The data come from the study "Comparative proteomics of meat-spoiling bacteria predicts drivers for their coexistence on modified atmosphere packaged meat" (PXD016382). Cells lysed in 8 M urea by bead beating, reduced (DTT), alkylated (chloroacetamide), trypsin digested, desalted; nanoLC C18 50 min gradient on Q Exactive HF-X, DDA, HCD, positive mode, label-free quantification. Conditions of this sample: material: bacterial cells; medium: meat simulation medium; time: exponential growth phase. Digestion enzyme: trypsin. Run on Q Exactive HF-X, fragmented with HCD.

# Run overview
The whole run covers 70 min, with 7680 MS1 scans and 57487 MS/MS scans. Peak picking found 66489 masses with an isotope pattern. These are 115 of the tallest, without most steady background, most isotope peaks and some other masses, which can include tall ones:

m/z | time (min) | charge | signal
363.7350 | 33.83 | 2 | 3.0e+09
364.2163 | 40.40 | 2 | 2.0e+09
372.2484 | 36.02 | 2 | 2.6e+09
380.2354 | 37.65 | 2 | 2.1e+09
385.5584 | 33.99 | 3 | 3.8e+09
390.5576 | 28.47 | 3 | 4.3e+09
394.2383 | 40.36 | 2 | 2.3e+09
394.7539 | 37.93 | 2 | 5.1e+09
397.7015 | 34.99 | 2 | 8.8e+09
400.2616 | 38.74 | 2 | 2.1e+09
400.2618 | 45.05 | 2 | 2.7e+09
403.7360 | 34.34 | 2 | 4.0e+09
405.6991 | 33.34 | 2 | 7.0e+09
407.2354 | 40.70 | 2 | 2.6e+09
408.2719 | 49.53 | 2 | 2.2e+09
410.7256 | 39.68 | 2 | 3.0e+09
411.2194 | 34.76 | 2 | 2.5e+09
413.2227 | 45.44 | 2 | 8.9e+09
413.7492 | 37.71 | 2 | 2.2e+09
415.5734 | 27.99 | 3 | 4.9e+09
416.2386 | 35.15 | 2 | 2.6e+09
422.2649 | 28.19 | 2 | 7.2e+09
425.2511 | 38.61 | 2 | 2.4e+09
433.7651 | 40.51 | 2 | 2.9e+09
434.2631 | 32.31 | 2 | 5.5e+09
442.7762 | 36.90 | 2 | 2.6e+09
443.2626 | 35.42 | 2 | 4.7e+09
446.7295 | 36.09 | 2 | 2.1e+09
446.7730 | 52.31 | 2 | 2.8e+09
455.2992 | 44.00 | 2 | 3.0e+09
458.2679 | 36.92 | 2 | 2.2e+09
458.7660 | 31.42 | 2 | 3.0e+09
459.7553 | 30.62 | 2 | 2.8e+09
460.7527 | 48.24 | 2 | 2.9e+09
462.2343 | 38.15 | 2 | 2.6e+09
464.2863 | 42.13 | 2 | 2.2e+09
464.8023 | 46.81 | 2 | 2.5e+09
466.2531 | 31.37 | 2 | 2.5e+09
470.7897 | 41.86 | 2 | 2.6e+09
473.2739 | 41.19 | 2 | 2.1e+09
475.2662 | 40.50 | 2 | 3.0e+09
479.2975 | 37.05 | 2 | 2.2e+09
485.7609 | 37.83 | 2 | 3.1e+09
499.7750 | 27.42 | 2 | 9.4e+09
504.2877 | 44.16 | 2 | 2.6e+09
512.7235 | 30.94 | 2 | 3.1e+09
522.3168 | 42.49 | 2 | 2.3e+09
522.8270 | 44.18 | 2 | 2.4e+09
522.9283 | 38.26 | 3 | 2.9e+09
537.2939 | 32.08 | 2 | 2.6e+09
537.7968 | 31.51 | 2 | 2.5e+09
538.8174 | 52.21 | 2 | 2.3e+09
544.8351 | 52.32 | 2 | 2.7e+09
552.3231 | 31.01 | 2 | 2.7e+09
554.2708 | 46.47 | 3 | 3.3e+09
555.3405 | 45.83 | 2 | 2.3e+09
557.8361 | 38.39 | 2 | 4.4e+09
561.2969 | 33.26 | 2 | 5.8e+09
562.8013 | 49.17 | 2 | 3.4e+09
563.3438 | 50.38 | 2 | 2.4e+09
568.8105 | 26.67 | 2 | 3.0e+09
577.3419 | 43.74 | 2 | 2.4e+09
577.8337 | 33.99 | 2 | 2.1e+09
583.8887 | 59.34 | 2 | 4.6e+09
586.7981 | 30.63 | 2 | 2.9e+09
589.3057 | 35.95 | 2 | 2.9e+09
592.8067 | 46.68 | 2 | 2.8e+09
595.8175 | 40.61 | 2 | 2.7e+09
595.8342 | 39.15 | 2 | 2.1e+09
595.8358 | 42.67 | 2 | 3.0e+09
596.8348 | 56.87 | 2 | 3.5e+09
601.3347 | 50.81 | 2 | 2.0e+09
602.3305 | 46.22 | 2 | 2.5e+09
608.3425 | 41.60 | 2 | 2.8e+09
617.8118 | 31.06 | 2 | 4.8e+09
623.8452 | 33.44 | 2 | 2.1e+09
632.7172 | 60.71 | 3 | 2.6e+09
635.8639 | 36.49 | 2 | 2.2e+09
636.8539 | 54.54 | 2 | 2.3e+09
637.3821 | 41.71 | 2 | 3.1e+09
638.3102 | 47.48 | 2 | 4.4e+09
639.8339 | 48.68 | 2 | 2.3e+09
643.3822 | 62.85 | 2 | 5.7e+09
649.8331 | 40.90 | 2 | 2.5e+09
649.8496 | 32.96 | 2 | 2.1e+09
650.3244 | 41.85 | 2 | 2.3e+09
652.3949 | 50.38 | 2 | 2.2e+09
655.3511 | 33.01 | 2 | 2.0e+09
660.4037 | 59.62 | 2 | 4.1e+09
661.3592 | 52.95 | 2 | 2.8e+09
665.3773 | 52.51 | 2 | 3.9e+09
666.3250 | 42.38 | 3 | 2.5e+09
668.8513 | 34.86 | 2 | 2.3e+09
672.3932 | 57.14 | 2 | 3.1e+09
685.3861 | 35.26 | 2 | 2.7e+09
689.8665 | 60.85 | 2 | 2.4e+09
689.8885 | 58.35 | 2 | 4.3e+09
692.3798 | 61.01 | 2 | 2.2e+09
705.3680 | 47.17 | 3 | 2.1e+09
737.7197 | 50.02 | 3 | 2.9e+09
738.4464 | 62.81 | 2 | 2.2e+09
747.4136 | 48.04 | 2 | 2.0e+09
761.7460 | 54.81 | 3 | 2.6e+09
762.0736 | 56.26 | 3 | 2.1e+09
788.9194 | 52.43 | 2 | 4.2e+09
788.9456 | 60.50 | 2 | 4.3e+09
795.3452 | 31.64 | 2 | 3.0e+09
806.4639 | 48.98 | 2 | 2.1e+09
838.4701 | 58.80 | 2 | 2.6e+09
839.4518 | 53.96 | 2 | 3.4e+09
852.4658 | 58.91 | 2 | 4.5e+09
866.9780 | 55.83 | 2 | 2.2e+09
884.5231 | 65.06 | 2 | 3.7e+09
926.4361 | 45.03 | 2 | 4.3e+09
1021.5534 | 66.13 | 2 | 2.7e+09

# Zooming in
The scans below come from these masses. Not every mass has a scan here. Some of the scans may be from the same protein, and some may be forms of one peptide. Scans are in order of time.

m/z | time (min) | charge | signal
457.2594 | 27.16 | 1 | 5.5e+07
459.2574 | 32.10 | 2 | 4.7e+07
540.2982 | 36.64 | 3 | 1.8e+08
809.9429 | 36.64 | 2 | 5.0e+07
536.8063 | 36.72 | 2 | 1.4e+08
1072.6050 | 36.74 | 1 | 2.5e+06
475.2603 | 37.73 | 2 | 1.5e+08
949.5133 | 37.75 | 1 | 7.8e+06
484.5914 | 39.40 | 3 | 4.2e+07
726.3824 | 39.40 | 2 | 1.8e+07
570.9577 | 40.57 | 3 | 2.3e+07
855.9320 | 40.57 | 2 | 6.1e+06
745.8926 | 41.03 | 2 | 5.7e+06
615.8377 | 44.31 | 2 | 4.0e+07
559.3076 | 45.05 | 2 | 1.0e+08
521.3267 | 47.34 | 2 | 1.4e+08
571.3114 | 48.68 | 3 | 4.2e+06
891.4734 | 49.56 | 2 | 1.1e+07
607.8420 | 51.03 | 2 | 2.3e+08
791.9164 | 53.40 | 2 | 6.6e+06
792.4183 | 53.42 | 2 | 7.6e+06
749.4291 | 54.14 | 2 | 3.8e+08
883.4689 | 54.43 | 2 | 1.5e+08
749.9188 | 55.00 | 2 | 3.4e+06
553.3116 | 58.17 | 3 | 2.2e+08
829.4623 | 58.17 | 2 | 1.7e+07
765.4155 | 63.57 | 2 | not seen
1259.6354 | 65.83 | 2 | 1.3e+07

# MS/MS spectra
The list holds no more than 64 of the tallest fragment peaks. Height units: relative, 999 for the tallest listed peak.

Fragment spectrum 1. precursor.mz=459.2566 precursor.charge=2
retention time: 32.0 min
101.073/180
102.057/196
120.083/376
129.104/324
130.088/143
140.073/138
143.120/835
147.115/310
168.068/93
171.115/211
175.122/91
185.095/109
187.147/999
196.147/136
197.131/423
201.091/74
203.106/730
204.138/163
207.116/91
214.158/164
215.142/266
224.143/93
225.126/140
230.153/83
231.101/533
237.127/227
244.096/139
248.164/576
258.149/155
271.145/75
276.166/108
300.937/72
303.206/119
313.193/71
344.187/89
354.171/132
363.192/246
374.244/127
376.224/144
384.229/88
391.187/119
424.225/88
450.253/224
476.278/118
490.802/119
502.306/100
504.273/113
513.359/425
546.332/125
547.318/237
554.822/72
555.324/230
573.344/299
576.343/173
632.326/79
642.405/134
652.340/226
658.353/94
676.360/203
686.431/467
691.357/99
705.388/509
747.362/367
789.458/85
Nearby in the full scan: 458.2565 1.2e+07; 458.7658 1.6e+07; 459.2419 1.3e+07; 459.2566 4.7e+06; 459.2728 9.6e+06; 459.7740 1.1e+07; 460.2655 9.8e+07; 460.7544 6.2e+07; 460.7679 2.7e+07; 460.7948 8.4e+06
Candidate sequences: {"QLEAIDTK": "near certain"}
Protein: ABC transporter (CNY62_05450, A0A1D2KLY8)
Annotated peaks: 147.115 y1+, 248.164 y2+, 363.192 y3+, 476.278 y4+, 547.318 y5+, 676.360 y6+, 555.324 b5+, 129.104 y1-H2O+, 130.088 y1-NH3+, 230.153 y2-H2O+, 658.353 y6-H2O+, 224.143 b2-H2O+, 225.126 b2-NH3+, 354.171 b3-NH3+, 424.225 b4-H2O+, 652.340 b6-H2O+, 101.073 a1+, 214.158 a2+, 450.253 p-H2O++, 102.057 imm E
Probably mixed in: TELAQAVGK (2+, m/z 458.77): 204.138 y2+, 231.101 b2+, 303.206 y3+, 344.187 b3+, 374.244 y4+, 502.306 y5+, 573.344 y6+, 686.431 y7+

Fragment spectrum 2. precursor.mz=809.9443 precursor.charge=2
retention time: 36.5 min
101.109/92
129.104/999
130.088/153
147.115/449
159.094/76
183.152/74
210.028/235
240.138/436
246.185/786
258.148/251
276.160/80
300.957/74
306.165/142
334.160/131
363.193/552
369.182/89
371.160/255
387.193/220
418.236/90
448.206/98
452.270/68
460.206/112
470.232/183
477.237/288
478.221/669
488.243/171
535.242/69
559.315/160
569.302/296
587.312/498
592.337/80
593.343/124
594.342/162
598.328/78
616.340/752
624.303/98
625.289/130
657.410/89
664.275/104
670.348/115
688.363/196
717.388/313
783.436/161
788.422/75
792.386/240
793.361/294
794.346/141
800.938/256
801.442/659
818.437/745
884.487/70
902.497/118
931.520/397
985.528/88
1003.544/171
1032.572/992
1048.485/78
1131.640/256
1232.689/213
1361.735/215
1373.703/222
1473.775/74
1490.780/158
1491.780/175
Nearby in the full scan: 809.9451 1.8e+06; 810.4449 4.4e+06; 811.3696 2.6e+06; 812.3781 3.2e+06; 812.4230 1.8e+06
Candidate sequences: {"KEETVTITTPTGDVK": "near certain"}
Protein: ABC transporter (CNY62_05450, A0A1D2KLY8)
Annotated peaks: 147.115 y1+, 246.185 y2+, 418.236 y4+, 616.340 y6+, 717.388 y7+, 818.437 y8+, 931.520 y9+, 1032.572 y10+, 1131.640 y11+, 1232.689 y12+, 1361.735 y13+, 1490.780 y14+, 258.148 b2+, 387.193 b3+, 488.243 b4+, 587.312 b5+, 688.363 b6+, 801.442 b7+, 902.497 b8+, 1003.544 b9+, 1373.703 b13+, 129.104 y1-H2O+, 130.088 y1-NH3+, 598.328 y6-H2O+, 240.138 b2-H2O+, 369.182 b3-H2O+, 470.232 b4-H2O+, 569.302 b5-H2O+, 670.348 b6-H2O+, 783.436 b7-H2O+, 884.487 b8-H2O+, 985.528 b9-H2O+, 101.109 a1+, 559.315 a5+, 800.938 p-H2O++, 371.160 int PTGD, 1491.780 y14+ M+1

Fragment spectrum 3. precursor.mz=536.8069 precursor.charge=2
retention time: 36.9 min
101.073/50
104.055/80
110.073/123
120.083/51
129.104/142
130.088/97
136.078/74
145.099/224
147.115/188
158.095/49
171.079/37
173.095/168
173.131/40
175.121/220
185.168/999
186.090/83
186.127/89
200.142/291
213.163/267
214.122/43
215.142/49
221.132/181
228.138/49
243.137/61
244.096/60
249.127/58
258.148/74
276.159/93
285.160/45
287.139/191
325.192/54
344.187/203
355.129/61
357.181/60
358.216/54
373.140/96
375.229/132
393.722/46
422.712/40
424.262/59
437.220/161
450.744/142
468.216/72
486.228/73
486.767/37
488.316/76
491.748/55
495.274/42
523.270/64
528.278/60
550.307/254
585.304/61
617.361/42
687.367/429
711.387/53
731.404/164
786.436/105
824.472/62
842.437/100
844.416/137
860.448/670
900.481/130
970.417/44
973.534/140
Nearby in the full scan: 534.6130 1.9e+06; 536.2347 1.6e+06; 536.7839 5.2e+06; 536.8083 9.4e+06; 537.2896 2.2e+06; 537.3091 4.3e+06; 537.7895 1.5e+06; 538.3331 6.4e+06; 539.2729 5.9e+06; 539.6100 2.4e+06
Candidate sequences: {"VIENELVEK": "near certain"}
Protein: ABC transporter (CNY62_05450, A0A1D2KLY8)
Annotated peaks: 147.115 y1+, 276.159 y2+, 375.229 y3+, 488.316 y4+, 617.361 y5+, 731.404 y6+, 860.448 y7+, 973.534 y8+, 213.163 b2+, 129.104 y1-H2O+, 130.088 y1-NH3+, 258.148 y2-H2O+, 842.437 y7-H2O+, 185.168 a2+, 355.129 int ENE-H2O, 357.181 int IEN, 373.140 int ENE, 486.228 int IENE
Probably mixed in: TANVHIFDR (2+, m/z 536.79): 173.095 b2+, 175.121 y1+, 287.139 b3+, 437.220 y3+, 523.270 b5+, 550.307 y4+, 687.367 y5+, 786.436 y6+, 900.481 y7+

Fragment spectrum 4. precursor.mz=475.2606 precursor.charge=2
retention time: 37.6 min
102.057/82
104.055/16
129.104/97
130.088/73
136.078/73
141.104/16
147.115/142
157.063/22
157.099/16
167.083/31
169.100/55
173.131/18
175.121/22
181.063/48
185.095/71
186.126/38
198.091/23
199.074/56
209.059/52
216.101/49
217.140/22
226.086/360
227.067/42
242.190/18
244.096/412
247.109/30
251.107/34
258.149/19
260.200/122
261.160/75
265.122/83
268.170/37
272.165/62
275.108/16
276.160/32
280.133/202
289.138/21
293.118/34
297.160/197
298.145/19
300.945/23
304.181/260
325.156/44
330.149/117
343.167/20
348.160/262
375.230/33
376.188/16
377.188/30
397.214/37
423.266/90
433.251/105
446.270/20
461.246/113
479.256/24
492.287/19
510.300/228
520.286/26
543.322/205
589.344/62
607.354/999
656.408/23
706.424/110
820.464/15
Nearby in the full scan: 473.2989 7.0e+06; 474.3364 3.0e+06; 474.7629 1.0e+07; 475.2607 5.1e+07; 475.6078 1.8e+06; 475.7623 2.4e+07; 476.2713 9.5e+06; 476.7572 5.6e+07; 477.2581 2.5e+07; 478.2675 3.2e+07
Candidate sequences: {"ENVPSYLK": "near certain"}
Protein: ABC transporter (CNY62_05450, A0A1D2KLY8)
Annotated peaks: 147.115 y1+, 260.200 y2+, 423.266 y3+, 510.300 y4+, 607.354 y5+, 304.181 y5++, 706.424 y6+, 820.464 y7+, 244.096 b2+, 343.167 b3+, 129.104 y1-H2O+, 130.088 y1-NH3+, 242.190 y2-H2O+, 492.287 y4-H2O+, 589.344 y5-H2O+, 226.086 b2-H2O+, 227.067 b2-NH3+, 325.156 b3-H2O+, 102.057 a1+, 216.101 a2+, 157.099 int PS-CO, 167.083 int PS-H2O, 185.095 int PS, 251.107 int SY, 330.149 int PSY-H2O, 348.160 int PSY, 461.246 int PSYL, 136.078 imm Y

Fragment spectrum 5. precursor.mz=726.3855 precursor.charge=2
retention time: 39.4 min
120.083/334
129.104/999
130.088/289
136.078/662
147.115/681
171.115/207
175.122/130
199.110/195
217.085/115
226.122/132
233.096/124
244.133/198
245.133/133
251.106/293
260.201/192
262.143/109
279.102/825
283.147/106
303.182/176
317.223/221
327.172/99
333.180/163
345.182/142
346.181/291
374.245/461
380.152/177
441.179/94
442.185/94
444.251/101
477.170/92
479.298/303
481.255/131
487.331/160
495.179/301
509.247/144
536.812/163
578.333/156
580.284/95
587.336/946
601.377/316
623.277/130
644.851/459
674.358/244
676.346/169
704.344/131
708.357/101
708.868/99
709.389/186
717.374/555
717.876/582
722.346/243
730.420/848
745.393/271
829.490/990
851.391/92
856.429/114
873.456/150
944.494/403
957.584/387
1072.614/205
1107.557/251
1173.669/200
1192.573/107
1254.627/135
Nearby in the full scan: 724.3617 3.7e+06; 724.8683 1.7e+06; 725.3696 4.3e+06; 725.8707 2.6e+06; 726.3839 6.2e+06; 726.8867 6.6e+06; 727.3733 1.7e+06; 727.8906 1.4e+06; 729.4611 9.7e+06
Candidate sequences: {"YDTDKVENLGGLK": "near certain"}
Protein: ABC transporter (CNY62_05450, A0A1D2KLY8)
Annotated peaks: 147.115 y1+, 260.201 y2+, 317.223 y3+, 374.245 y4+, 487.331 y5+, 601.377 y6+, 730.420 y7+, 829.490 y8+, 957.584 y9+, 479.298 y9++, 1072.614 y10+, 536.812 y10++, 1173.669 y11+, 587.336 y11++, 644.851 y12++, 279.102 b2+, 380.152 b3+, 495.179 b4+, 623.277 b5+, 722.346 b6+, 851.391 b7+, 1192.573 b11+, 129.104 y1-H2O+, 130.088 y1-NH3+, 578.333 y11-H2O++, 477.170 b4-H2O+, 251.106 a2+, 717.374 p-H2O++, 717.876 p-NH3++, 171.115 int LG, 217.085 int DT, 244.133 int DK, 327.172 int TDK-H2O, 345.182 int TDK, 444.251 int TDKV, 136.078 imm Y
Probably mixed in: TPFYAQAGGQVADK (2+, m/z 726.87): 199.110 b2+, 262.143 y2+, 333.180 y3+, 346.181 b3+, 509.247 b4+, 580.284 b5+, 674.358 y7+, 745.393 y8+, 873.456 y9+, 944.494 y10+, 1107.557 y11+, 1254.627 y12+

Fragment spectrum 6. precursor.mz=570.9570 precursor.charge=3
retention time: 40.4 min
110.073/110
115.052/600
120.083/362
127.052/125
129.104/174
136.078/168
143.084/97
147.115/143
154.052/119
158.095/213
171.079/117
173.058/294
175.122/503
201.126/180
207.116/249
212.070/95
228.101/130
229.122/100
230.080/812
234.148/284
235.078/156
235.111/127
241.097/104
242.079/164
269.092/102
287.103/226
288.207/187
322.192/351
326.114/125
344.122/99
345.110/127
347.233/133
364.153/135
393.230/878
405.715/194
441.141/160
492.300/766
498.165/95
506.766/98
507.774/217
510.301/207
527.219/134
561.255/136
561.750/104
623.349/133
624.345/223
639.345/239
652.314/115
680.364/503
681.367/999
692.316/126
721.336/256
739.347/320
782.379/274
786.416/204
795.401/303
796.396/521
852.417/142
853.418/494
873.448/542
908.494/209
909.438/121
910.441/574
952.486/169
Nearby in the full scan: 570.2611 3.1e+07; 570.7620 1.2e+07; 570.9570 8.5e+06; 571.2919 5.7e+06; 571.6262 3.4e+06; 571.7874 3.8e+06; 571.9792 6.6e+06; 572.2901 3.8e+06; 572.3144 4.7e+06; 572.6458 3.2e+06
Candidate sequences: {"VETHGQSVSFEYISK": "near certain"}
Protein: ABC transporter (CNY62_05450, A0A1D2KLY8)
Annotated peaks: 147.115 y1+, 234.148 y2+, 347.233 y3+, 510.301 y4+, 639.345 y5+, 786.416 y6+, 873.448 y7+, 229.122 b2+, 652.314 b6+, 739.347 b7+, 129.104 y1-H2O+, 721.336 b7-H2O+, 201.126 a2+, 364.153 int SFE, 527.219 int SFEY, 110.073 imm H, 120.083 imm F, 136.078 imm Y
Probably mixed in: GGDGGDGMVAFR (2+, m/z 569.76): 115.052 b2+, 175.122 y1+, 230.080 b3+, 287.103 b4+, 322.192 y2+, 344.122 b5+, 393.230 y3+, 492.300 y4+, 680.364 y6+, 852.417 y8+, 909.438 y9+

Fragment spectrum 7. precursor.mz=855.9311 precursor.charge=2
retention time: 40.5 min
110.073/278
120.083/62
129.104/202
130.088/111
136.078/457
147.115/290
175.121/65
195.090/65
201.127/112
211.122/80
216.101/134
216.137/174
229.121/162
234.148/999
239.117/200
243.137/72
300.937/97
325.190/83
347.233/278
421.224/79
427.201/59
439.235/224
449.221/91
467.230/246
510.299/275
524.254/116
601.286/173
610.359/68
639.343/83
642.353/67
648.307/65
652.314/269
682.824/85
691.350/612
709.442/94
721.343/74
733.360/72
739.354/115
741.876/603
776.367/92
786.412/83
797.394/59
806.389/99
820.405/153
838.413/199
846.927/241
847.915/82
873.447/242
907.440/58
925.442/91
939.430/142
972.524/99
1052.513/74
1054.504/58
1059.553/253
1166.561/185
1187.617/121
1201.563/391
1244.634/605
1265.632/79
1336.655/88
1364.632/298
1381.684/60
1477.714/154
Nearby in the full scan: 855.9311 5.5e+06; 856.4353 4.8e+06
The same neutral mass as scan 6, in a different charge state and at about the same time. The peaks in common include that scan's b6+, y1+, y2+, y3+, y4+, y5+, y6+ and y7+.
Candidate sequences: {"VETHGQSVSFEYISK": "near certain"}
Protein: ABC transporter (CNY62_05450, A0A1D2KLY8)
Annotated peaks: 147.115 y1+, 234.148 y2+, 347.233 y3+, 510.299 y4+, 639.343 y5+, 786.412 y6+, 873.447 y7+, 972.524 y8+, 1059.553 y9+, 1187.617 y10+, 1244.634 y11+, 1381.684 y12+, 691.350 y12++, 741.876 y13++, 806.389 y14++, 229.121 b2+, 467.230 b4+, 524.254 b5+, 652.314 b6+, 838.413 b8+, 925.442 b9+, 1201.563 b11+, 601.286 b11++, 1364.632 b12+, 682.824 b12++, 1477.714 b13+, 739.354 b13++, 129.104 y1-H2O+, 130.088 y1-NH3+, 216.137 y2-H2O+, 733.360 y13-NH3++, 797.394 y14-H2O++, 449.221 b4-H2O+, 721.343 b7-H2O+, 820.405 b8-H2O+, 907.440 b9-H2O+, 1054.504 b10-H2O+, 201.127 a2+, 439.235 a4+, 846.927 p-H2O++, 195.090 int HG, 211.122 int TH-CO, 239.117 int TH, 110.073 imm H, 120.083 imm F, 136.078 imm Y
Probably mixed in: NTGTAVNLYQSGDVDR (2+, m/z 855.42): 175.121 y1+, 216.101 b2+, 648.307 y6+, 776.367 y7+, 939.430 y8+, 1052.513 y9+, 1166.561 y10+, 1265.632 y11+

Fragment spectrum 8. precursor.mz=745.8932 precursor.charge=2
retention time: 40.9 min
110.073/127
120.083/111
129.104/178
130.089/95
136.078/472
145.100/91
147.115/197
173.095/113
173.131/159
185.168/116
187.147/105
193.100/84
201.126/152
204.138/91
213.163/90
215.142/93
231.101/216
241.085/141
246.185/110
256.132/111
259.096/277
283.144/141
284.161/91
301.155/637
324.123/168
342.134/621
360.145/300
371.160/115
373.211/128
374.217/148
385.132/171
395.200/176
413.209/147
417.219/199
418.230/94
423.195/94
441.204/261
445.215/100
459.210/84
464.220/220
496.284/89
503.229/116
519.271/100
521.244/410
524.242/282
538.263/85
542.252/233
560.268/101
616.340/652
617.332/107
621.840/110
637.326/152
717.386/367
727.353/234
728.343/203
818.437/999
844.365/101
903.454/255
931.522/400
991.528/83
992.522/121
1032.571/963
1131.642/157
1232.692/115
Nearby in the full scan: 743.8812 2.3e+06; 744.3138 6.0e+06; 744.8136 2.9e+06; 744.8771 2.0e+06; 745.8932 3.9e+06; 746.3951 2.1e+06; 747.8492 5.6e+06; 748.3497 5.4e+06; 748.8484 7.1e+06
Relative to scan 2, the neutral mass is about 128.10 Da lighter. Recurring here: scan 2's y4+, y6+, y7+, y8+, y9+, y10+, y11+ and y12+. Moved by the same mass: that scan's b3+ to 259.096 (b2+ here), b4+ to 360.145 (b3+ here), b5+ to 459.210 (b4+ here), b6+ to 560.268 (b5+ here).
Candidate sequences: {"EETVTITTPTGDVK": "near certain"}
Protein: ABC transporter (CNY62_05450, A0A1D2KLY8)
Annotated peaks: 147.115 y1+, 246.185 y2+, 418.230 y4+, 616.340 y6+, 717.386 y7+, 818.437 y8+, 931.522 y9+, 1032.571 y10+, 1131.642 y11+, 1232.692 y12+, 259.096 b2+, 360.145 b3+, 459.210 b4+, 560.268 b5+, 129.104 y1-H2O+, 130.089 y1-NH3+, 241.085 b2-H2O+, 342.134 b3-H2O+, 441.204 b4-H2O+, 542.252 b5-H2O+, 231.101 a2+, 173.131 int TV-CO, 187.147 int TI-CO, 201.126 int TV, 215.142 int TI, 256.132 int PTG, 371.160 int PTGD

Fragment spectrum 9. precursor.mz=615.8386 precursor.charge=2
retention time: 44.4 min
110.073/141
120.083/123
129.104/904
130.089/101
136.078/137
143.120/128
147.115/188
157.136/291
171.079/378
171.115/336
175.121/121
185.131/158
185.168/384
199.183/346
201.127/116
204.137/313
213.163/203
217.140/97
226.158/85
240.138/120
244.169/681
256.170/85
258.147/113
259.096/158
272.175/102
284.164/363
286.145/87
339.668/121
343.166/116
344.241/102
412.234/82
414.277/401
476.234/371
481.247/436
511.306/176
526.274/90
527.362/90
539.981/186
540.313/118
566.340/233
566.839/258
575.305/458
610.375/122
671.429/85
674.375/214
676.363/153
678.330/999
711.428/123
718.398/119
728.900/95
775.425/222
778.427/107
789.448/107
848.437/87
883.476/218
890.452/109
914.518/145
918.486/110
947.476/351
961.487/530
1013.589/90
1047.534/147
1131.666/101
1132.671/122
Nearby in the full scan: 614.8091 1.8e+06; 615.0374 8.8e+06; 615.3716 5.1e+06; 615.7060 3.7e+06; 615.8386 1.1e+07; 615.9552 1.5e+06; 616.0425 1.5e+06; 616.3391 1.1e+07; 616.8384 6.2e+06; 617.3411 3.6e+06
Candidate sequences: {"LGLGDTVVGM[+15.9949]PR": "near certain"}
Protein: ABC transporter (CNY62_05450, A0A1D2KLY8)
Annotated peaks: 175.121 y1+, 272.175 y2+, 476.234 y4+, 575.305 y5+, 674.375 y6+, 775.425 y7+, 890.452 y8+, 947.476 y9+, 171.115 b2+, 412.234 y4-CH4SO+, 511.306 y5-CH4SO+, 610.375 y6-CH4SO+, 711.428 y7-CH4SO+, 883.476 y9-CH4SO+, 143.120 a2+
Probably mixed in: ALEEIDAETLK (2+, m/z 616.33): 147.115 y1+, 185.131 b2+, 676.363 y6+, 789.448 y7+, 918.486 y8+, 1047.534 y9+

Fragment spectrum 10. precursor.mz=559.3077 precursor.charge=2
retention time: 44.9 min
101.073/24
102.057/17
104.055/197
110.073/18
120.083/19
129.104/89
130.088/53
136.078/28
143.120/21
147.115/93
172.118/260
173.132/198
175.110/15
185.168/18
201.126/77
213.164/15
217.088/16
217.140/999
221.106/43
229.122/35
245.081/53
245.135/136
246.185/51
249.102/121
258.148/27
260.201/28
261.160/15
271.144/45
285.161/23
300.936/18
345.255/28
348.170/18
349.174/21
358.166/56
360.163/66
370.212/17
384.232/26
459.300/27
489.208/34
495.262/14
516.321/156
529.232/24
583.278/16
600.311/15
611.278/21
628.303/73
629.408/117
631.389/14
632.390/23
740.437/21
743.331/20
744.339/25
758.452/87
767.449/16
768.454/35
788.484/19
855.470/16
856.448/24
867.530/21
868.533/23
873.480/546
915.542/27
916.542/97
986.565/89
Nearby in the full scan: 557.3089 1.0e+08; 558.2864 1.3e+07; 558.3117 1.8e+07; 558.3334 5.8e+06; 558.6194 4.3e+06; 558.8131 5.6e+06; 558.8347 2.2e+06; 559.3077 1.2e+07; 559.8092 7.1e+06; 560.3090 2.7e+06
Candidate sequences: {"MIDEIGNVVK": "near certain"}
Protein: ABC transporter (CNY62_05450, A0A1D2KLY8)
Annotated peaks: 147.115 y1+, 246.185 y2+, 345.255 y3+, 459.300 y4+, 516.321 y5+, 629.408 y6+, 758.452 y7+, 873.480 y8+, 986.565 y9+, 245.135 b2+, 360.163 b3+, 489.208 b4+, 129.104 y1-H2O+, 130.088 y1-NH3+, 740.437 y7-H2O+, 855.470 y8-H2O+, 856.448 y8-NH3+, 217.140 a2+, 201.126 int ID-CO, 229.122 int ID, 245.081 int DE, 271.144 int GNV, 285.161 int IGN, 358.166 int IDE, 370.212 int GNVV, 384.232 int IGNV, 102.057 imm E, 104.055 imm M

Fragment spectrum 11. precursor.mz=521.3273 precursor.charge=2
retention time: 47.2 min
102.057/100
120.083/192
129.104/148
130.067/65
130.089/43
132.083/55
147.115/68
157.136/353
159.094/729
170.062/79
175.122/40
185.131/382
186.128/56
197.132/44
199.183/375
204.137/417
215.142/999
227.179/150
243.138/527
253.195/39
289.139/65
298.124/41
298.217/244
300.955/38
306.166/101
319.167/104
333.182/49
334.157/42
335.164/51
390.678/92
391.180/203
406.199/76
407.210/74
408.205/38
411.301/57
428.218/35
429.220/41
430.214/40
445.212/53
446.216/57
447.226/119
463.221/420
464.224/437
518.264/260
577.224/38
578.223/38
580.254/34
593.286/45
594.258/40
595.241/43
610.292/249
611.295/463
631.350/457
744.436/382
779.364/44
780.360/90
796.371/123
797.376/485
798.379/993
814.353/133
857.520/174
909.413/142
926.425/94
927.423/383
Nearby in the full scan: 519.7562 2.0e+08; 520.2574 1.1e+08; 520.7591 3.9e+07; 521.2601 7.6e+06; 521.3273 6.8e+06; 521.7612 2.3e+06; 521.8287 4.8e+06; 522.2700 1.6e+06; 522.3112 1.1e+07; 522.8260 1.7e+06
Candidate sequences: {"ALIILANEGK": "near certain"}
Protein: ABC transporter (CNY62_05450, A0A1D2KLY8)
Annotated peaks: 147.115 y1+, 204.137 y2+, 333.182 y3+, 447.226 y4+, 518.264 y5+, 631.350 y6+, 744.436 y7+, 857.520 y8+, 185.131 b2+, 298.217 b3+, 411.301 b4+, 129.104 y1-H2O+, 130.089 y1-NH3+, 186.128 y2-H2O+, 429.220 y4-H2O+, 157.136 a2+, 428.218 int LANE, 102.057 imm E

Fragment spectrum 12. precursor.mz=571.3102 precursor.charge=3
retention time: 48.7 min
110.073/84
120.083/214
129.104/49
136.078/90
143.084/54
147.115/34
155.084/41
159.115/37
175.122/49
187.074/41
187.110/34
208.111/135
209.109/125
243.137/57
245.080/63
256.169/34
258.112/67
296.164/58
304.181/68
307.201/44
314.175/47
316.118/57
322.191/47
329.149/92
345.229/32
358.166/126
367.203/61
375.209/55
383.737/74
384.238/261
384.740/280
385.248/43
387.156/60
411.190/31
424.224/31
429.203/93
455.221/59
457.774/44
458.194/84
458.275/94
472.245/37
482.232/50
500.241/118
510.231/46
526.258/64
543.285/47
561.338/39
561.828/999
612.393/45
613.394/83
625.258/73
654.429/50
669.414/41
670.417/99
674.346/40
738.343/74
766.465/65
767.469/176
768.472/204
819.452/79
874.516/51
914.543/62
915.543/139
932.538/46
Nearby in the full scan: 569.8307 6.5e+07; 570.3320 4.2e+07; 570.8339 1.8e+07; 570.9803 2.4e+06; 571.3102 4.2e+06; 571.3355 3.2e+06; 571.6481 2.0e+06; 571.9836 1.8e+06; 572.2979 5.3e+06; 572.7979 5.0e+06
Candidate sequences: {"KVVVLDYGVLDTM[+15.9949]DK isolated at M+1": "likely"}
Protein: ABC transporter (CNY62_05450, A0A1D2KLY8), if the peptide is right
Annotated peaks: 147.115 y1+, 510.231 y4+, 625.258 y5+, 738.343 y6+, 654.429 b6+, 874.516 b8+, 129.104 y1-H2O+, 674.346 y6-CH4SO+, 136.078 imm Y

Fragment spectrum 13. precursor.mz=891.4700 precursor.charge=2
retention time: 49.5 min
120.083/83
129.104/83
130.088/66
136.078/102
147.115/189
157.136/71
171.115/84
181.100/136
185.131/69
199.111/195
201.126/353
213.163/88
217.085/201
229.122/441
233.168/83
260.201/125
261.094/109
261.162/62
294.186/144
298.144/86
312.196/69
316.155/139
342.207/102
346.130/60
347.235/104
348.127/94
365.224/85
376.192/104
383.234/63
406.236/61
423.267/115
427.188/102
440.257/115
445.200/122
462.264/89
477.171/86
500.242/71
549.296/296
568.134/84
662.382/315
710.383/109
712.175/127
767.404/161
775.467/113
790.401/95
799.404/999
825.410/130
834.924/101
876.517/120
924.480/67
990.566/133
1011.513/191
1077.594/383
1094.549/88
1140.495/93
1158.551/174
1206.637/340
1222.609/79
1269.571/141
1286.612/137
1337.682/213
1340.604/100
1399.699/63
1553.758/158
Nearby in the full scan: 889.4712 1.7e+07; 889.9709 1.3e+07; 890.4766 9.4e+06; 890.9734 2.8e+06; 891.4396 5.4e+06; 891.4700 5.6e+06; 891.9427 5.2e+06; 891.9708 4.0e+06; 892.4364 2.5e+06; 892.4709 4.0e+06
Candidate sequences: {"IAPTIQM[+15.9949]SVDTADYLK": "near certain"}
Protein: ABC transporter (CNY62_05450, A0A1D2KLY8)
Annotated peaks: 147.115 y1+, 260.201 y2+, 423.267 y3+, 710.383 y6+, 825.410 y7+, 924.480 y8+, 1011.513 y9+, 1158.551 y10+, 1286.612 y11+, 1399.699 y12+, 799.404 y14++, 834.924 y15++, 185.131 b2+, 383.234 b4+, 129.104 y1-H2O+, 130.088 y1-NH3+, 406.236 y3-NH3+, 1094.549 y10-CH4SO+, 1222.609 y11-CH4SO+, 767.404 y14-CH4SO++, 790.401 y14-H2O++, 365.224 b4-H2O+, 157.136 a2+, 294.186 int PTI-H2O, 312.196 int PTI, 440.257 int PTIQ, 136.078 imm Y
Probably mixed in: VESEMESNTILSDSLK (2+, m/z 891.44): 229.122 b2+, 316.155 b3+, 347.235 y3+, 445.200 b4+, 462.264 y4+, 549.296 y5+, 662.382 y6+, 775.467 y7+, 876.517 y8+, 990.566 y9+, 1077.594 y10+, 1206.637 y11+, 1337.682 y12+, 1553.758 y14+

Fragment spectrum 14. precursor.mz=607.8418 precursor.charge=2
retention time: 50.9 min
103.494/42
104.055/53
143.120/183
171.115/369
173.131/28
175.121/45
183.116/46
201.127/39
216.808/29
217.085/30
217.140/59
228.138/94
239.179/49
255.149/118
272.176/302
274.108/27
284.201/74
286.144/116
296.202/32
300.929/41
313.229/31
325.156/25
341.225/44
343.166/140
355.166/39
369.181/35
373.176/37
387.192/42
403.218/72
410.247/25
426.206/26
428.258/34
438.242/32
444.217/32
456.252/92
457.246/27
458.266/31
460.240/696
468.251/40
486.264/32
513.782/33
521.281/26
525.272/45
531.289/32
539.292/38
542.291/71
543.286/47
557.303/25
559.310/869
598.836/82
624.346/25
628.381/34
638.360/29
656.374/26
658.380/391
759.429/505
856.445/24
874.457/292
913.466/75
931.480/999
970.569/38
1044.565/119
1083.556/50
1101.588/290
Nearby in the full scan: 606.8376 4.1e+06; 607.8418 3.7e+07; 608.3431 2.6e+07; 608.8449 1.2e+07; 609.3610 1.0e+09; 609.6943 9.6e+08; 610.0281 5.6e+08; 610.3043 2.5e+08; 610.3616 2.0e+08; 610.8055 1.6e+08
Compared with scan 9, the neutral mass is about 15.99 Da lighter. Recurring here: that scan's b2+, y1+ and y2+. Shifted by that mass: that scan's y4+ to 460.240, y5+ to 559.310, y6+ to 658.380, y7+ to 759.429, y8+ to 874.457.
Candidate sequences: {"LGLGDTVVGMPR": "near certain"}
Protein: ABC transporter (CNY62_05450, A0A1D2KLY8)
Annotated peaks: 175.121 y1+, 272.176 y2+, 403.218 y3+, 460.240 y4+, 559.310 y5+, 658.380 y6+, 759.429 y7+, 874.457 y8+, 931.480 y9+, 1044.565 y10+, 1101.588 y11+, 171.115 b2+, 284.201 b3+, 341.225 b4+, 456.252 b5+, 557.303 b6+, 656.374 b7+, 255.149 y2-NH3+, 856.445 y8-H2O+, 913.466 y9-H2O+, 513.782 y10-H2O++, 542.291 y11-H2O++, 438.242 b5-H2O+, 539.292 b6-H2O+, 638.360 b7-H2O+, 143.120 a2+, 313.229 a4+, 428.258 a5+, 598.836 p-H2O++, 173.131 int TV-CO, 183.116 int TV-H2O, 201.127 int TV, 217.085 int DT, 228.138 int GLG, 274.108 int GDT, 286.144 int LGD, 343.166 int GLGD, 373.176 int GDTV, 387.192 int LGDT, 104.055 imm M

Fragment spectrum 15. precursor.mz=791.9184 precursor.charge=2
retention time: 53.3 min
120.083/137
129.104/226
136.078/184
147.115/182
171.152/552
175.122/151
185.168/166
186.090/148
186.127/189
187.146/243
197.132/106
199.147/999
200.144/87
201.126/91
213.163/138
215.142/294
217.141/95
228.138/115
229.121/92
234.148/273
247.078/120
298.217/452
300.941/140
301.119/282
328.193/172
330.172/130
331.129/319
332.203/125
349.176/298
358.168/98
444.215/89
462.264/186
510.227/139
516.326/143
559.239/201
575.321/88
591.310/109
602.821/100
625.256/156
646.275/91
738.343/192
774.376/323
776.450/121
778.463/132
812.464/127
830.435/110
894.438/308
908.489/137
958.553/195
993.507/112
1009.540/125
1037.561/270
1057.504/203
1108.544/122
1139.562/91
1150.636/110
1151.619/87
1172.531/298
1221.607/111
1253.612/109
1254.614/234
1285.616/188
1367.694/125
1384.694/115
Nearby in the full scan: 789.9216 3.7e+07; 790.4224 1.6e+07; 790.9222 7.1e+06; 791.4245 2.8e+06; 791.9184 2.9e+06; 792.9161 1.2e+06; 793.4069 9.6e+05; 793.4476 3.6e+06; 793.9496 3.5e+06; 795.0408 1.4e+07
Candidate sequences: {"VVVLDYGVLDTM[+15.9949]DK": "near certain"}
Protein: ABC transporter (CNY62_05450, A0A1D2KLY8)
Annotated peaks: 147.115 y1+, 510.227 y4+, 625.256 y5+, 738.343 y6+, 894.438 y8+, 1057.504 y9+, 1172.531 y10+, 1285.616 y11+, 1384.694 y12+, 199.147 b2+, 298.217 b3+, 129.104 y1-H2O+, 830.435 y8-CH4SO+, 993.507 y9-CH4SO+, 171.152 a2+, 328.193 int VLD, 330.172 int LDT, 136.078 imm Y

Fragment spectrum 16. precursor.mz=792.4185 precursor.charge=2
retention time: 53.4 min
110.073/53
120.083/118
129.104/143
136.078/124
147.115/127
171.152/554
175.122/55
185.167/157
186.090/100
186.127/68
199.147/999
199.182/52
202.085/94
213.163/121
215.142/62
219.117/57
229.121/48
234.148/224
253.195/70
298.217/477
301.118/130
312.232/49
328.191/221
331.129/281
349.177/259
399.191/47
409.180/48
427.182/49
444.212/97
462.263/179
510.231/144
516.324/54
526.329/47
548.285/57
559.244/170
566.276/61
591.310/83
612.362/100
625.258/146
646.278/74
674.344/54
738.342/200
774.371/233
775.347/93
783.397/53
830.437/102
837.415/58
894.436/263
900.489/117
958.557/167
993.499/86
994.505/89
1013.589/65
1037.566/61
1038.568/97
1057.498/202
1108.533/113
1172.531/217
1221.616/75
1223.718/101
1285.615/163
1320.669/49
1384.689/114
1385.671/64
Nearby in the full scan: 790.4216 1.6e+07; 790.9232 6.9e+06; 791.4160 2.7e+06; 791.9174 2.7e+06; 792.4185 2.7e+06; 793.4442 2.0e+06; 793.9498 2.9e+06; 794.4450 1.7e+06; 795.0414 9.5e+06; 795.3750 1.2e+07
Candidate sequences: {"VVVLDYGVLDTM[+15.9949]DK isolated at M+1": "near certain"}
Protein: ABC transporter (CNY62_05450, A0A1D2KLY8)
Annotated peaks: 147.115 y1+, 409.180 y3+, 510.231 y4+, 625.258 y5+, 738.342 y6+, 837.415 y7+, 894.436 y8+, 1057.498 y9+, 1172.531 y10+, 1285.615 y11+, 1384.689 y12+, 199.147 b2+, 298.217 b3+, 526.329 b5+, 129.104 y1-H2O+, 674.344 y6-CH4SO+, 830.437 y8-CH4SO+, 993.499 y9-CH4SO+, 1108.533 y10-CH4SO+, 1221.616 y11-CH4SO+, 171.152 a2+, 783.397 p-NH3++, 185.167 int VL-CO, 213.163 int VL, 229.121 int LD, 312.232 int VVL, 328.191 int VLD, 136.078 imm Y, 994.505 y9-CH4SO+ M+1

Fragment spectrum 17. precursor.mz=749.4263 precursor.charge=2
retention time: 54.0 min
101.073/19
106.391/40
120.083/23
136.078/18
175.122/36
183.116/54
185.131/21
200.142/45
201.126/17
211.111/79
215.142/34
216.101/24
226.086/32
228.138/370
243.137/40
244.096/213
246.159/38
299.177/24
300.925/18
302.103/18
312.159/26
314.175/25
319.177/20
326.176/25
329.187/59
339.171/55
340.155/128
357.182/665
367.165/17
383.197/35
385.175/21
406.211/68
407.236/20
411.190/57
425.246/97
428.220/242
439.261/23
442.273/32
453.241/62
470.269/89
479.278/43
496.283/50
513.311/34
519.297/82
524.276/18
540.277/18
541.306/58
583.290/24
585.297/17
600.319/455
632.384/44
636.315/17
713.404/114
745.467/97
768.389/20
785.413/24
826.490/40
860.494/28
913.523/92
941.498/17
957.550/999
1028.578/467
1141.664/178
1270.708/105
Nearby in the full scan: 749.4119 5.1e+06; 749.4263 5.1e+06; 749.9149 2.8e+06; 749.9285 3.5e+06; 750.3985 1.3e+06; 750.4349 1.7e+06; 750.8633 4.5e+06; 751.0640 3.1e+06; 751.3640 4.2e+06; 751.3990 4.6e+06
Candidate sequences: {"INELAPDLIISSGR": "near certain"}
Protein: ABC transporter (CNY62_05450, A0A1D2KLY8)
Annotated peaks: 175.122 y1+, 319.177 y3+, 406.211 y4+, 519.297 y5+, 632.384 y6+, 745.467 y7+, 860.494 y8+, 957.550 y9+, 479.278 y9++, 1028.578 y10+, 1141.664 y11+, 1270.708 y12+, 228.138 b2+, 357.182 b3+, 470.269 b4+, 541.306 b5+, 211.111 b2-NH3+, 339.171 b3-H2O+, 340.155 b3-NH3+, 453.241 b4-NH3+, 524.276 b5-NH3+, 200.142 a2+, 329.187 a3+, 442.273 a4+, 513.311 a5+, 183.116 int IS-H2O, 185.131 int LA, 201.126 int IS, 215.142 int EL-CO, 216.101 int NE-CO, 226.086 int NE-H2O, 243.137 int EL, 244.096 int NE, 314.175 int ELA, 326.176 int PDL, 428.220 int NELA, 439.261 int PDLI

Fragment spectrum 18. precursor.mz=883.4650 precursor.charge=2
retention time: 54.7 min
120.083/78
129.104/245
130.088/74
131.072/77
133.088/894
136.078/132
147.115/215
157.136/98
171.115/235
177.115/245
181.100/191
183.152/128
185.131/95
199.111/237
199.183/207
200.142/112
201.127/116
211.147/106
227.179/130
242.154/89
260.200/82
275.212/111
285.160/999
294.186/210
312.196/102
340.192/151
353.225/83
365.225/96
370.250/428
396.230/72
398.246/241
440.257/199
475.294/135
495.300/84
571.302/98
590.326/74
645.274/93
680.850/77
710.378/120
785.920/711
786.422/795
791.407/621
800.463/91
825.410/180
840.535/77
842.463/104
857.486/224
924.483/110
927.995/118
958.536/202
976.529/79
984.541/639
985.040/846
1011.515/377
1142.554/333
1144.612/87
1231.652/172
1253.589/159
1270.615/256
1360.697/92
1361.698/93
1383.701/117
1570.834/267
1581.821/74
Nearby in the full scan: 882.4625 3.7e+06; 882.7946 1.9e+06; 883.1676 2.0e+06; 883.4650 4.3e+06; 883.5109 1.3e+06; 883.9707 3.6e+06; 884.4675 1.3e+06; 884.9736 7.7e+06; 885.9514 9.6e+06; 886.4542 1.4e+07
Against scan 13, this peptide measures about 16.01 Da lighter. Recurring here: that scan's b2+, y1+, y2+, y6+, y7+, y8+ and y9+. Shifted by that mass, divided by the ion's charge: that scan's y10+ to 1142.554, y11+ to 1270.615, y12+ to 1383.701, y14++ to 791.407.
Candidate sequences: {"IAPTIQMSVDTADYLK": "near certain"}
Protein: ABC transporter (CNY62_05450, A0A1D2KLY8)
Annotated peaks: 147.115 y1+, 260.200 y2+, 710.378 y6+, 825.410 y7+, 924.483 y8+, 1011.515 y9+, 1142.554 y10+, 1270.615 y11+, 1383.701 y12+, 791.407 y14++, 185.131 b2+, 842.463 b8+, 129.104 y1-H2O+, 130.088 y1-NH3+, 1253.589 y11-NH3+, 365.225 b4-H2O+, 157.136 a2+, 294.186 int PTI-H2O, 312.196 int PTI, 440.257 int PTIQ, 571.302 int PTIQM, 136.078 imm Y

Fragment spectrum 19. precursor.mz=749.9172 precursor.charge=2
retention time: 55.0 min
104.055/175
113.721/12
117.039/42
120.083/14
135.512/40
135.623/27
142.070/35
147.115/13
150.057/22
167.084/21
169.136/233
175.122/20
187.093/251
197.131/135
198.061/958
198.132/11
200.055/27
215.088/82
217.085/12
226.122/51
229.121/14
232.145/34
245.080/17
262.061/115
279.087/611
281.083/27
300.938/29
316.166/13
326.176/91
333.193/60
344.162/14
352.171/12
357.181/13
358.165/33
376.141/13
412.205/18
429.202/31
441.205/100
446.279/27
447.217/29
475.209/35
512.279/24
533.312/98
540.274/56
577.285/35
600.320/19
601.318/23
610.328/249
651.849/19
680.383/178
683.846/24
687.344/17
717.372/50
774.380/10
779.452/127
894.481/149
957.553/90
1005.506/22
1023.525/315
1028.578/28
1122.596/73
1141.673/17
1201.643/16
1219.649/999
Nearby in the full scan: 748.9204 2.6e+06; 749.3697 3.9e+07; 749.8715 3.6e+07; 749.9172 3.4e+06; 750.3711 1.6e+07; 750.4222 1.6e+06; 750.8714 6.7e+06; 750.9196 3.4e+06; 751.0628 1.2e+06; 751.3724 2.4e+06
Candidate sequences: {"IN[+0.9840]ELAPDLIISSGR": "long shot"}
Protein: ABC transporter (CNY62_05450, A0A1D2KLY8), if the peptide is right
Annotated peaks: 175.122 y1+, 232.145 y2+, 957.553 y9+, 1028.578 y10+, 1141.673 y11+, 229.121 b2+, 358.165 b3+

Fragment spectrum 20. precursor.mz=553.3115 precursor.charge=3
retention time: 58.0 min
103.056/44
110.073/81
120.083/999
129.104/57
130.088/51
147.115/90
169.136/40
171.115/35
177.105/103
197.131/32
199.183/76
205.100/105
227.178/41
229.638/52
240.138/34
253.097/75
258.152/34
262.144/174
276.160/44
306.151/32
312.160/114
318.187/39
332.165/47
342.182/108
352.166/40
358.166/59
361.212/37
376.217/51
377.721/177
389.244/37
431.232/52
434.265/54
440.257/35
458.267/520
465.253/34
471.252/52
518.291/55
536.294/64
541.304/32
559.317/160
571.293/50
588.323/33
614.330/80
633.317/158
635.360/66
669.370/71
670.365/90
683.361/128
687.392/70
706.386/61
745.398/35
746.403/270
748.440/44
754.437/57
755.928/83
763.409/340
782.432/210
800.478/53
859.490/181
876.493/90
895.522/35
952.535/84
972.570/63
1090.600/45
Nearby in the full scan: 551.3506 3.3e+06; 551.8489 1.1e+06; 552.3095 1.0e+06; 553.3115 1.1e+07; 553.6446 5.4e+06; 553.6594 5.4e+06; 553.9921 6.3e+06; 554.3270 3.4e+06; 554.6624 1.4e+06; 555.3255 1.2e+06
Candidate sequences: {"FGLIHDVLGFTPVDK": "near certain"}
Protein: ABC transporter (CNY62_05450, A0A1D2KLY8)
Annotated peaks: 147.115 y1+, 262.144 y2+, 361.212 y3+, 458.267 y4+, 229.638 y4++, 559.317 y5+, 706.386 y6+, 763.409 y7+, 876.493 y8+, 1090.600 y10+, 614.330 y11++, 755.928 y14++, 205.100 b2+, 318.187 b3+, 683.361 b6+, 342.182 b6++, 782.432 b7+, 895.522 b8+, 952.535 b9+, 129.104 y1-H2O+, 130.088 y1-NH3+, 440.257 y4-H2O+, 541.304 y5-H2O+, 745.398 y7-H2O+, 177.105 a2+, 754.437 a7+, 169.136 int PV-CO, 171.115 int GL, 197.131 int PV, 199.183 int LI-CO, 227.178 int LI, 253.097 int HD, 306.151 int GFT, 312.160 int PVD, 352.166 int HDV, 465.253 int IHDV, 110.073 imm H, 120.083 imm F
Probably mixed in: QKPYAVLLLDEIEK (3+, m/z 553.66): 276.160 y2+, 389.244 y3+, 518.291 y4+, 588.323 b5+, 633.317 y5+, 687.392 b6+, 746.403 y6+, 800.478 b7+, 859.490 y7+, 972.570 y8+

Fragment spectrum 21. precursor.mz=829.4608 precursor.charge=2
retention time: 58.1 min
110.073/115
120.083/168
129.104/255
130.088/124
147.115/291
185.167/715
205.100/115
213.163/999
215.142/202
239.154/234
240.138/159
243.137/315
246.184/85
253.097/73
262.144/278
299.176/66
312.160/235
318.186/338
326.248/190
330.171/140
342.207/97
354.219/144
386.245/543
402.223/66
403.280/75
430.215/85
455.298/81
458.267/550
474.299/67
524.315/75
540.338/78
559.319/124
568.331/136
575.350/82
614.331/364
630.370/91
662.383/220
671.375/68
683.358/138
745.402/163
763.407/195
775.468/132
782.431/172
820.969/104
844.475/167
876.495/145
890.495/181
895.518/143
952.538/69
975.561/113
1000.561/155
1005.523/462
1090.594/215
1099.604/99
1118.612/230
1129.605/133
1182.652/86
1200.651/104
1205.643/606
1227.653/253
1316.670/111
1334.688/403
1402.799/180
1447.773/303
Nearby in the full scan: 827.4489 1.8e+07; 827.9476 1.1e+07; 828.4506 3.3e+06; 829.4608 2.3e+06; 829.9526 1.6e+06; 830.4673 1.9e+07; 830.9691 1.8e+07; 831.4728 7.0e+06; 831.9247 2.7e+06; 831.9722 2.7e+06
Same neutral mass as scan 20, at another charge and at about the same time. Recurring here: that scan's y1+, y2+, y4+, y5+, y7+, y8+, y10+ and y11++.
Candidate sequences: {"FGLIHDVLGFTPVDK": "near certain"}
Protein: ABC transporter (CNY62_05450, A0A1D2KLY8)
Annotated peaks: 147.115 y1+, 262.144 y2+, 458.267 y4+, 559.319 y5+, 763.407 y7+, 876.495 y8+, 975.561 y9+, 1090.594 y10+, 1227.653 y11+, 614.331 y11++, 205.100 b2+, 318.186 b3+, 568.331 b5+, 683.358 b6+, 782.431 b7+, 895.518 b8+, 952.538 b9+, 1099.604 b10+, 1200.651 b11+, 129.104 y1-H2O+, 130.088 y1-NH3+, 745.402 y7-H2O+, 1182.652 b11-H2O+, 540.338 a5+, 312.160 int PVD, 110.073 imm H, 120.083 imm F

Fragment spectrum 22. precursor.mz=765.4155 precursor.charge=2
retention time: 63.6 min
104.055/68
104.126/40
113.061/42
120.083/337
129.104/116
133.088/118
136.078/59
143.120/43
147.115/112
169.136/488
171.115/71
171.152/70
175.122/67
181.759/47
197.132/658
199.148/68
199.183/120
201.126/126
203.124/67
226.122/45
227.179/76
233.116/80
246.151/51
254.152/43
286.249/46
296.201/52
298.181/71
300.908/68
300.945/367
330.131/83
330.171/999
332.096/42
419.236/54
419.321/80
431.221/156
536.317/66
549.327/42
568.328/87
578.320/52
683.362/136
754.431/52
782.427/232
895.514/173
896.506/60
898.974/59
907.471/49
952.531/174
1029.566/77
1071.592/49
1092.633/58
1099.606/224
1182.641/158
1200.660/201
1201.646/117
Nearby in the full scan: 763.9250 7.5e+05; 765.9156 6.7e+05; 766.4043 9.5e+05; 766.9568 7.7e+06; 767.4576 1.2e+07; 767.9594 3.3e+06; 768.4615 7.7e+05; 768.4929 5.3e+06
Against scan 21, the neutral mass is about 128.09 Da lighter. Recurring here: scan 21's b5+, b6+, b7+, b8+, b9+, b10+ and b11+. Moved by the same mass: that scan's y4+ to 330.171 (y3+ here), y5+ to 431.221 (y4+ here).
Candidate sequences: {"FGLIHDVLGFTPVD": "near certain"}
Protein: ABC transporter (CNY62_05450, A0A1D2KLY8)
Annotated peaks: 233.116 y2+, 330.171 y3+, 431.221 y4+, 568.328 b5+, 683.362 b6+, 782.427 b7+, 895.514 b8+, 952.531 b9+, 1099.606 b10+, 1200.660 b11+, 1182.641 b11-H2O+, 754.431 a7+, 143.120 int GL-CO, 169.136 int PV-CO, 171.115 int GL, 197.132 int PV, 199.183 int LI-CO, 227.179 int LI, 298.181 int TPV, 419.236 int LGFT, 120.083 imm F

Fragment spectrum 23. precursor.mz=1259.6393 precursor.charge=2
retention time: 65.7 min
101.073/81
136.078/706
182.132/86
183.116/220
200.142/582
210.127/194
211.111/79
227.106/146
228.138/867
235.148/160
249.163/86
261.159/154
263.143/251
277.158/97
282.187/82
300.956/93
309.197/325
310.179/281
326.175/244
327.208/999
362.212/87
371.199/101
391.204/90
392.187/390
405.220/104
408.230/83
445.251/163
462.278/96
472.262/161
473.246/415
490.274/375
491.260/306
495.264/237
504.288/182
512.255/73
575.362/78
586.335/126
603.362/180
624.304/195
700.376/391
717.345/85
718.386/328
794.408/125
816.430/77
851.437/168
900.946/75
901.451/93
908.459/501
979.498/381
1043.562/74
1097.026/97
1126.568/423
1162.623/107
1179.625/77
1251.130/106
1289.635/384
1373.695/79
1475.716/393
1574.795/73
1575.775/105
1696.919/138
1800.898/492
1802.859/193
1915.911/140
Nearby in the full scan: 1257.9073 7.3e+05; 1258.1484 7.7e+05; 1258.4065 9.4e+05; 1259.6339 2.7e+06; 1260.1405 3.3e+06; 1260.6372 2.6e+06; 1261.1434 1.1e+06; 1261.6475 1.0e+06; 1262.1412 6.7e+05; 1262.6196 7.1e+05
Candidate sequences: {"QVVYLDPEVWYFAGGGIESFNK": "near certain"}
Protein: ABC transporter (CNY62_05450, A0A1D2KLY8)
Annotated peaks: 261.159 y2+, 408.230 y3+, 495.264 y4+, 624.304 y5+, 794.408 y7+, 851.437 y8+, 908.459 y9+, 979.498 y10+, 1126.568 y11+, 1289.635 y12+, 1475.716 y13+, 1574.795 y14+, 1800.898 y16+, 900.946 y16++, 1915.911 y17+, 228.138 b2+, 327.208 b3+, 490.274 b4+, 603.362 b5+, 718.386 b6+, 1043.562 b9+, 391.204 y3-NH3+, 210.127 b2-H2O+, 211.111 b2-NH3+, 309.197 b3-H2O+, 310.179 b3-NH3+, 472.262 b4-H2O+, 473.246 b4-NH3+, 586.335 b5-NH3+, 700.376 b6-H2O+, 101.073 a1+, 200.142 a2+, 462.278 a4+, 575.362 a5+, 1251.130 p-NH3++, 227.106 int PE, 235.148 int VY-CO, 249.163 int YL-CO, 263.143 int VY, 277.158 int YL, 326.175 int LDP, 362.212 int VVY, 392.187 int YLD, 491.260 int VYLD, 512.255 int PEVW, 136.078 imm Y, 901.451 y16++ M+1

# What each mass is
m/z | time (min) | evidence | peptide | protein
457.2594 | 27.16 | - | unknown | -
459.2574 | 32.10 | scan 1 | QLEAIDTK | ABC transporter (A0A1D2KLY8)
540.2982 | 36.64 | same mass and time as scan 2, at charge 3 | KEETVTITTPTGDVK | ABC transporter (A0A1D2KLY8)
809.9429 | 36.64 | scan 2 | KEETVTITTPTGDVK | ABC transporter (A0A1D2KLY8)
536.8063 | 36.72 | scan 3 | VIENELVEK | ABC transporter (A0A1D2KLY8)
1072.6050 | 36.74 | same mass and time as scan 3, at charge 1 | VIENELVEK | ABC transporter (A0A1D2KLY8)
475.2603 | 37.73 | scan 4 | ENVPSYLK | ABC transporter (A0A1D2KLY8)
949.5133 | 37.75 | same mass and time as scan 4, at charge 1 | ENVPSYLK | ABC transporter (A0A1D2KLY8)
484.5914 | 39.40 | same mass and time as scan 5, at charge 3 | YDTDKVENLGGLK | ABC transporter (A0A1D2KLY8)
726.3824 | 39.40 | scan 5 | YDTDKVENLGGLK | ABC transporter (A0A1D2KLY8)
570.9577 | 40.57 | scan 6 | VETHGQSVSFEYISK | ABC transporter (A0A1D2KLY8)
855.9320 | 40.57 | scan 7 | VETHGQSVSFEYISK | ABC transporter (A0A1D2KLY8)
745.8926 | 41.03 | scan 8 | EETVTITTPTGDVK | ABC transporter (A0A1D2KLY8)
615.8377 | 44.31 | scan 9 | LGLGDTVVGM[+15.9949]PR | ABC transporter (A0A1D2KLY8)
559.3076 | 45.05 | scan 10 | MIDEIGNVVK | ABC transporter (A0A1D2KLY8)
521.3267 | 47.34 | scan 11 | ALIILANEGK | ABC transporter (A0A1D2KLY8)
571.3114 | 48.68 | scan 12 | KVVVLDYGVLDTM[+15.9949]DK isolated at M+1 (uncertain) | ABC transporter (A0A1D2KLY8), if the peptide is right
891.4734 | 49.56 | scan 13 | IAPTIQM[+15.9949]SVDTADYLK | ABC transporter (A0A1D2KLY8)
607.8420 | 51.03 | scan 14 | LGLGDTVVGMPR | ABC transporter (A0A1D2KLY8)
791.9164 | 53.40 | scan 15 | VVVLDYGVLDTM[+15.9949]DK | ABC transporter (A0A1D2KLY8)
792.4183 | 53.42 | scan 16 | VVVLDYGVLDTM[+15.9949]DK isolated at M+1 | ABC transporter (A0A1D2KLY8)
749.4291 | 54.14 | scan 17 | INELAPDLIISSGR | ABC transporter (A0A1D2KLY8)
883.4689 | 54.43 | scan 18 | IAPTIQMSVDTADYLK | ABC transporter (A0A1D2KLY8)
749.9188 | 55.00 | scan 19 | IN[+0.9840]ELAPDLIISSGR (only a guess) | ABC transporter (A0A1D2KLY8), if the peptide is right
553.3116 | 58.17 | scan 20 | FGLIHDVLGFTPVDK | ABC transporter (A0A1D2KLY8)
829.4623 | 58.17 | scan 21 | FGLIHDVLGFTPVDK | ABC transporter (A0A1D2KLY8)
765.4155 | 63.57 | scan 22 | FGLIHDVLGFTPVD | ABC transporter (A0A1D2KLY8)
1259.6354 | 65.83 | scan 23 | QVVYLDPEVWYFAGGGIESFNK | ABC transporter (A0A1D2KLY8)

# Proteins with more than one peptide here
- Scans 1, 2, 3, 4, 5, 6, 7, 8, 9, 10, 11, 13, 14, 15, 16, 17, 18, 20, 21, 22 and 23: 16 peptides of ABC transporter (CNY62_05450, A0A1D2KLY8). These scans cover residues 31-45, 53-86, 88-100, 107-120, 131-146, 168-175, 189-198, 208-222, 226-240, 264-272 and 280-311 of its 312 residues. Scans 12 and 19 may belong here too.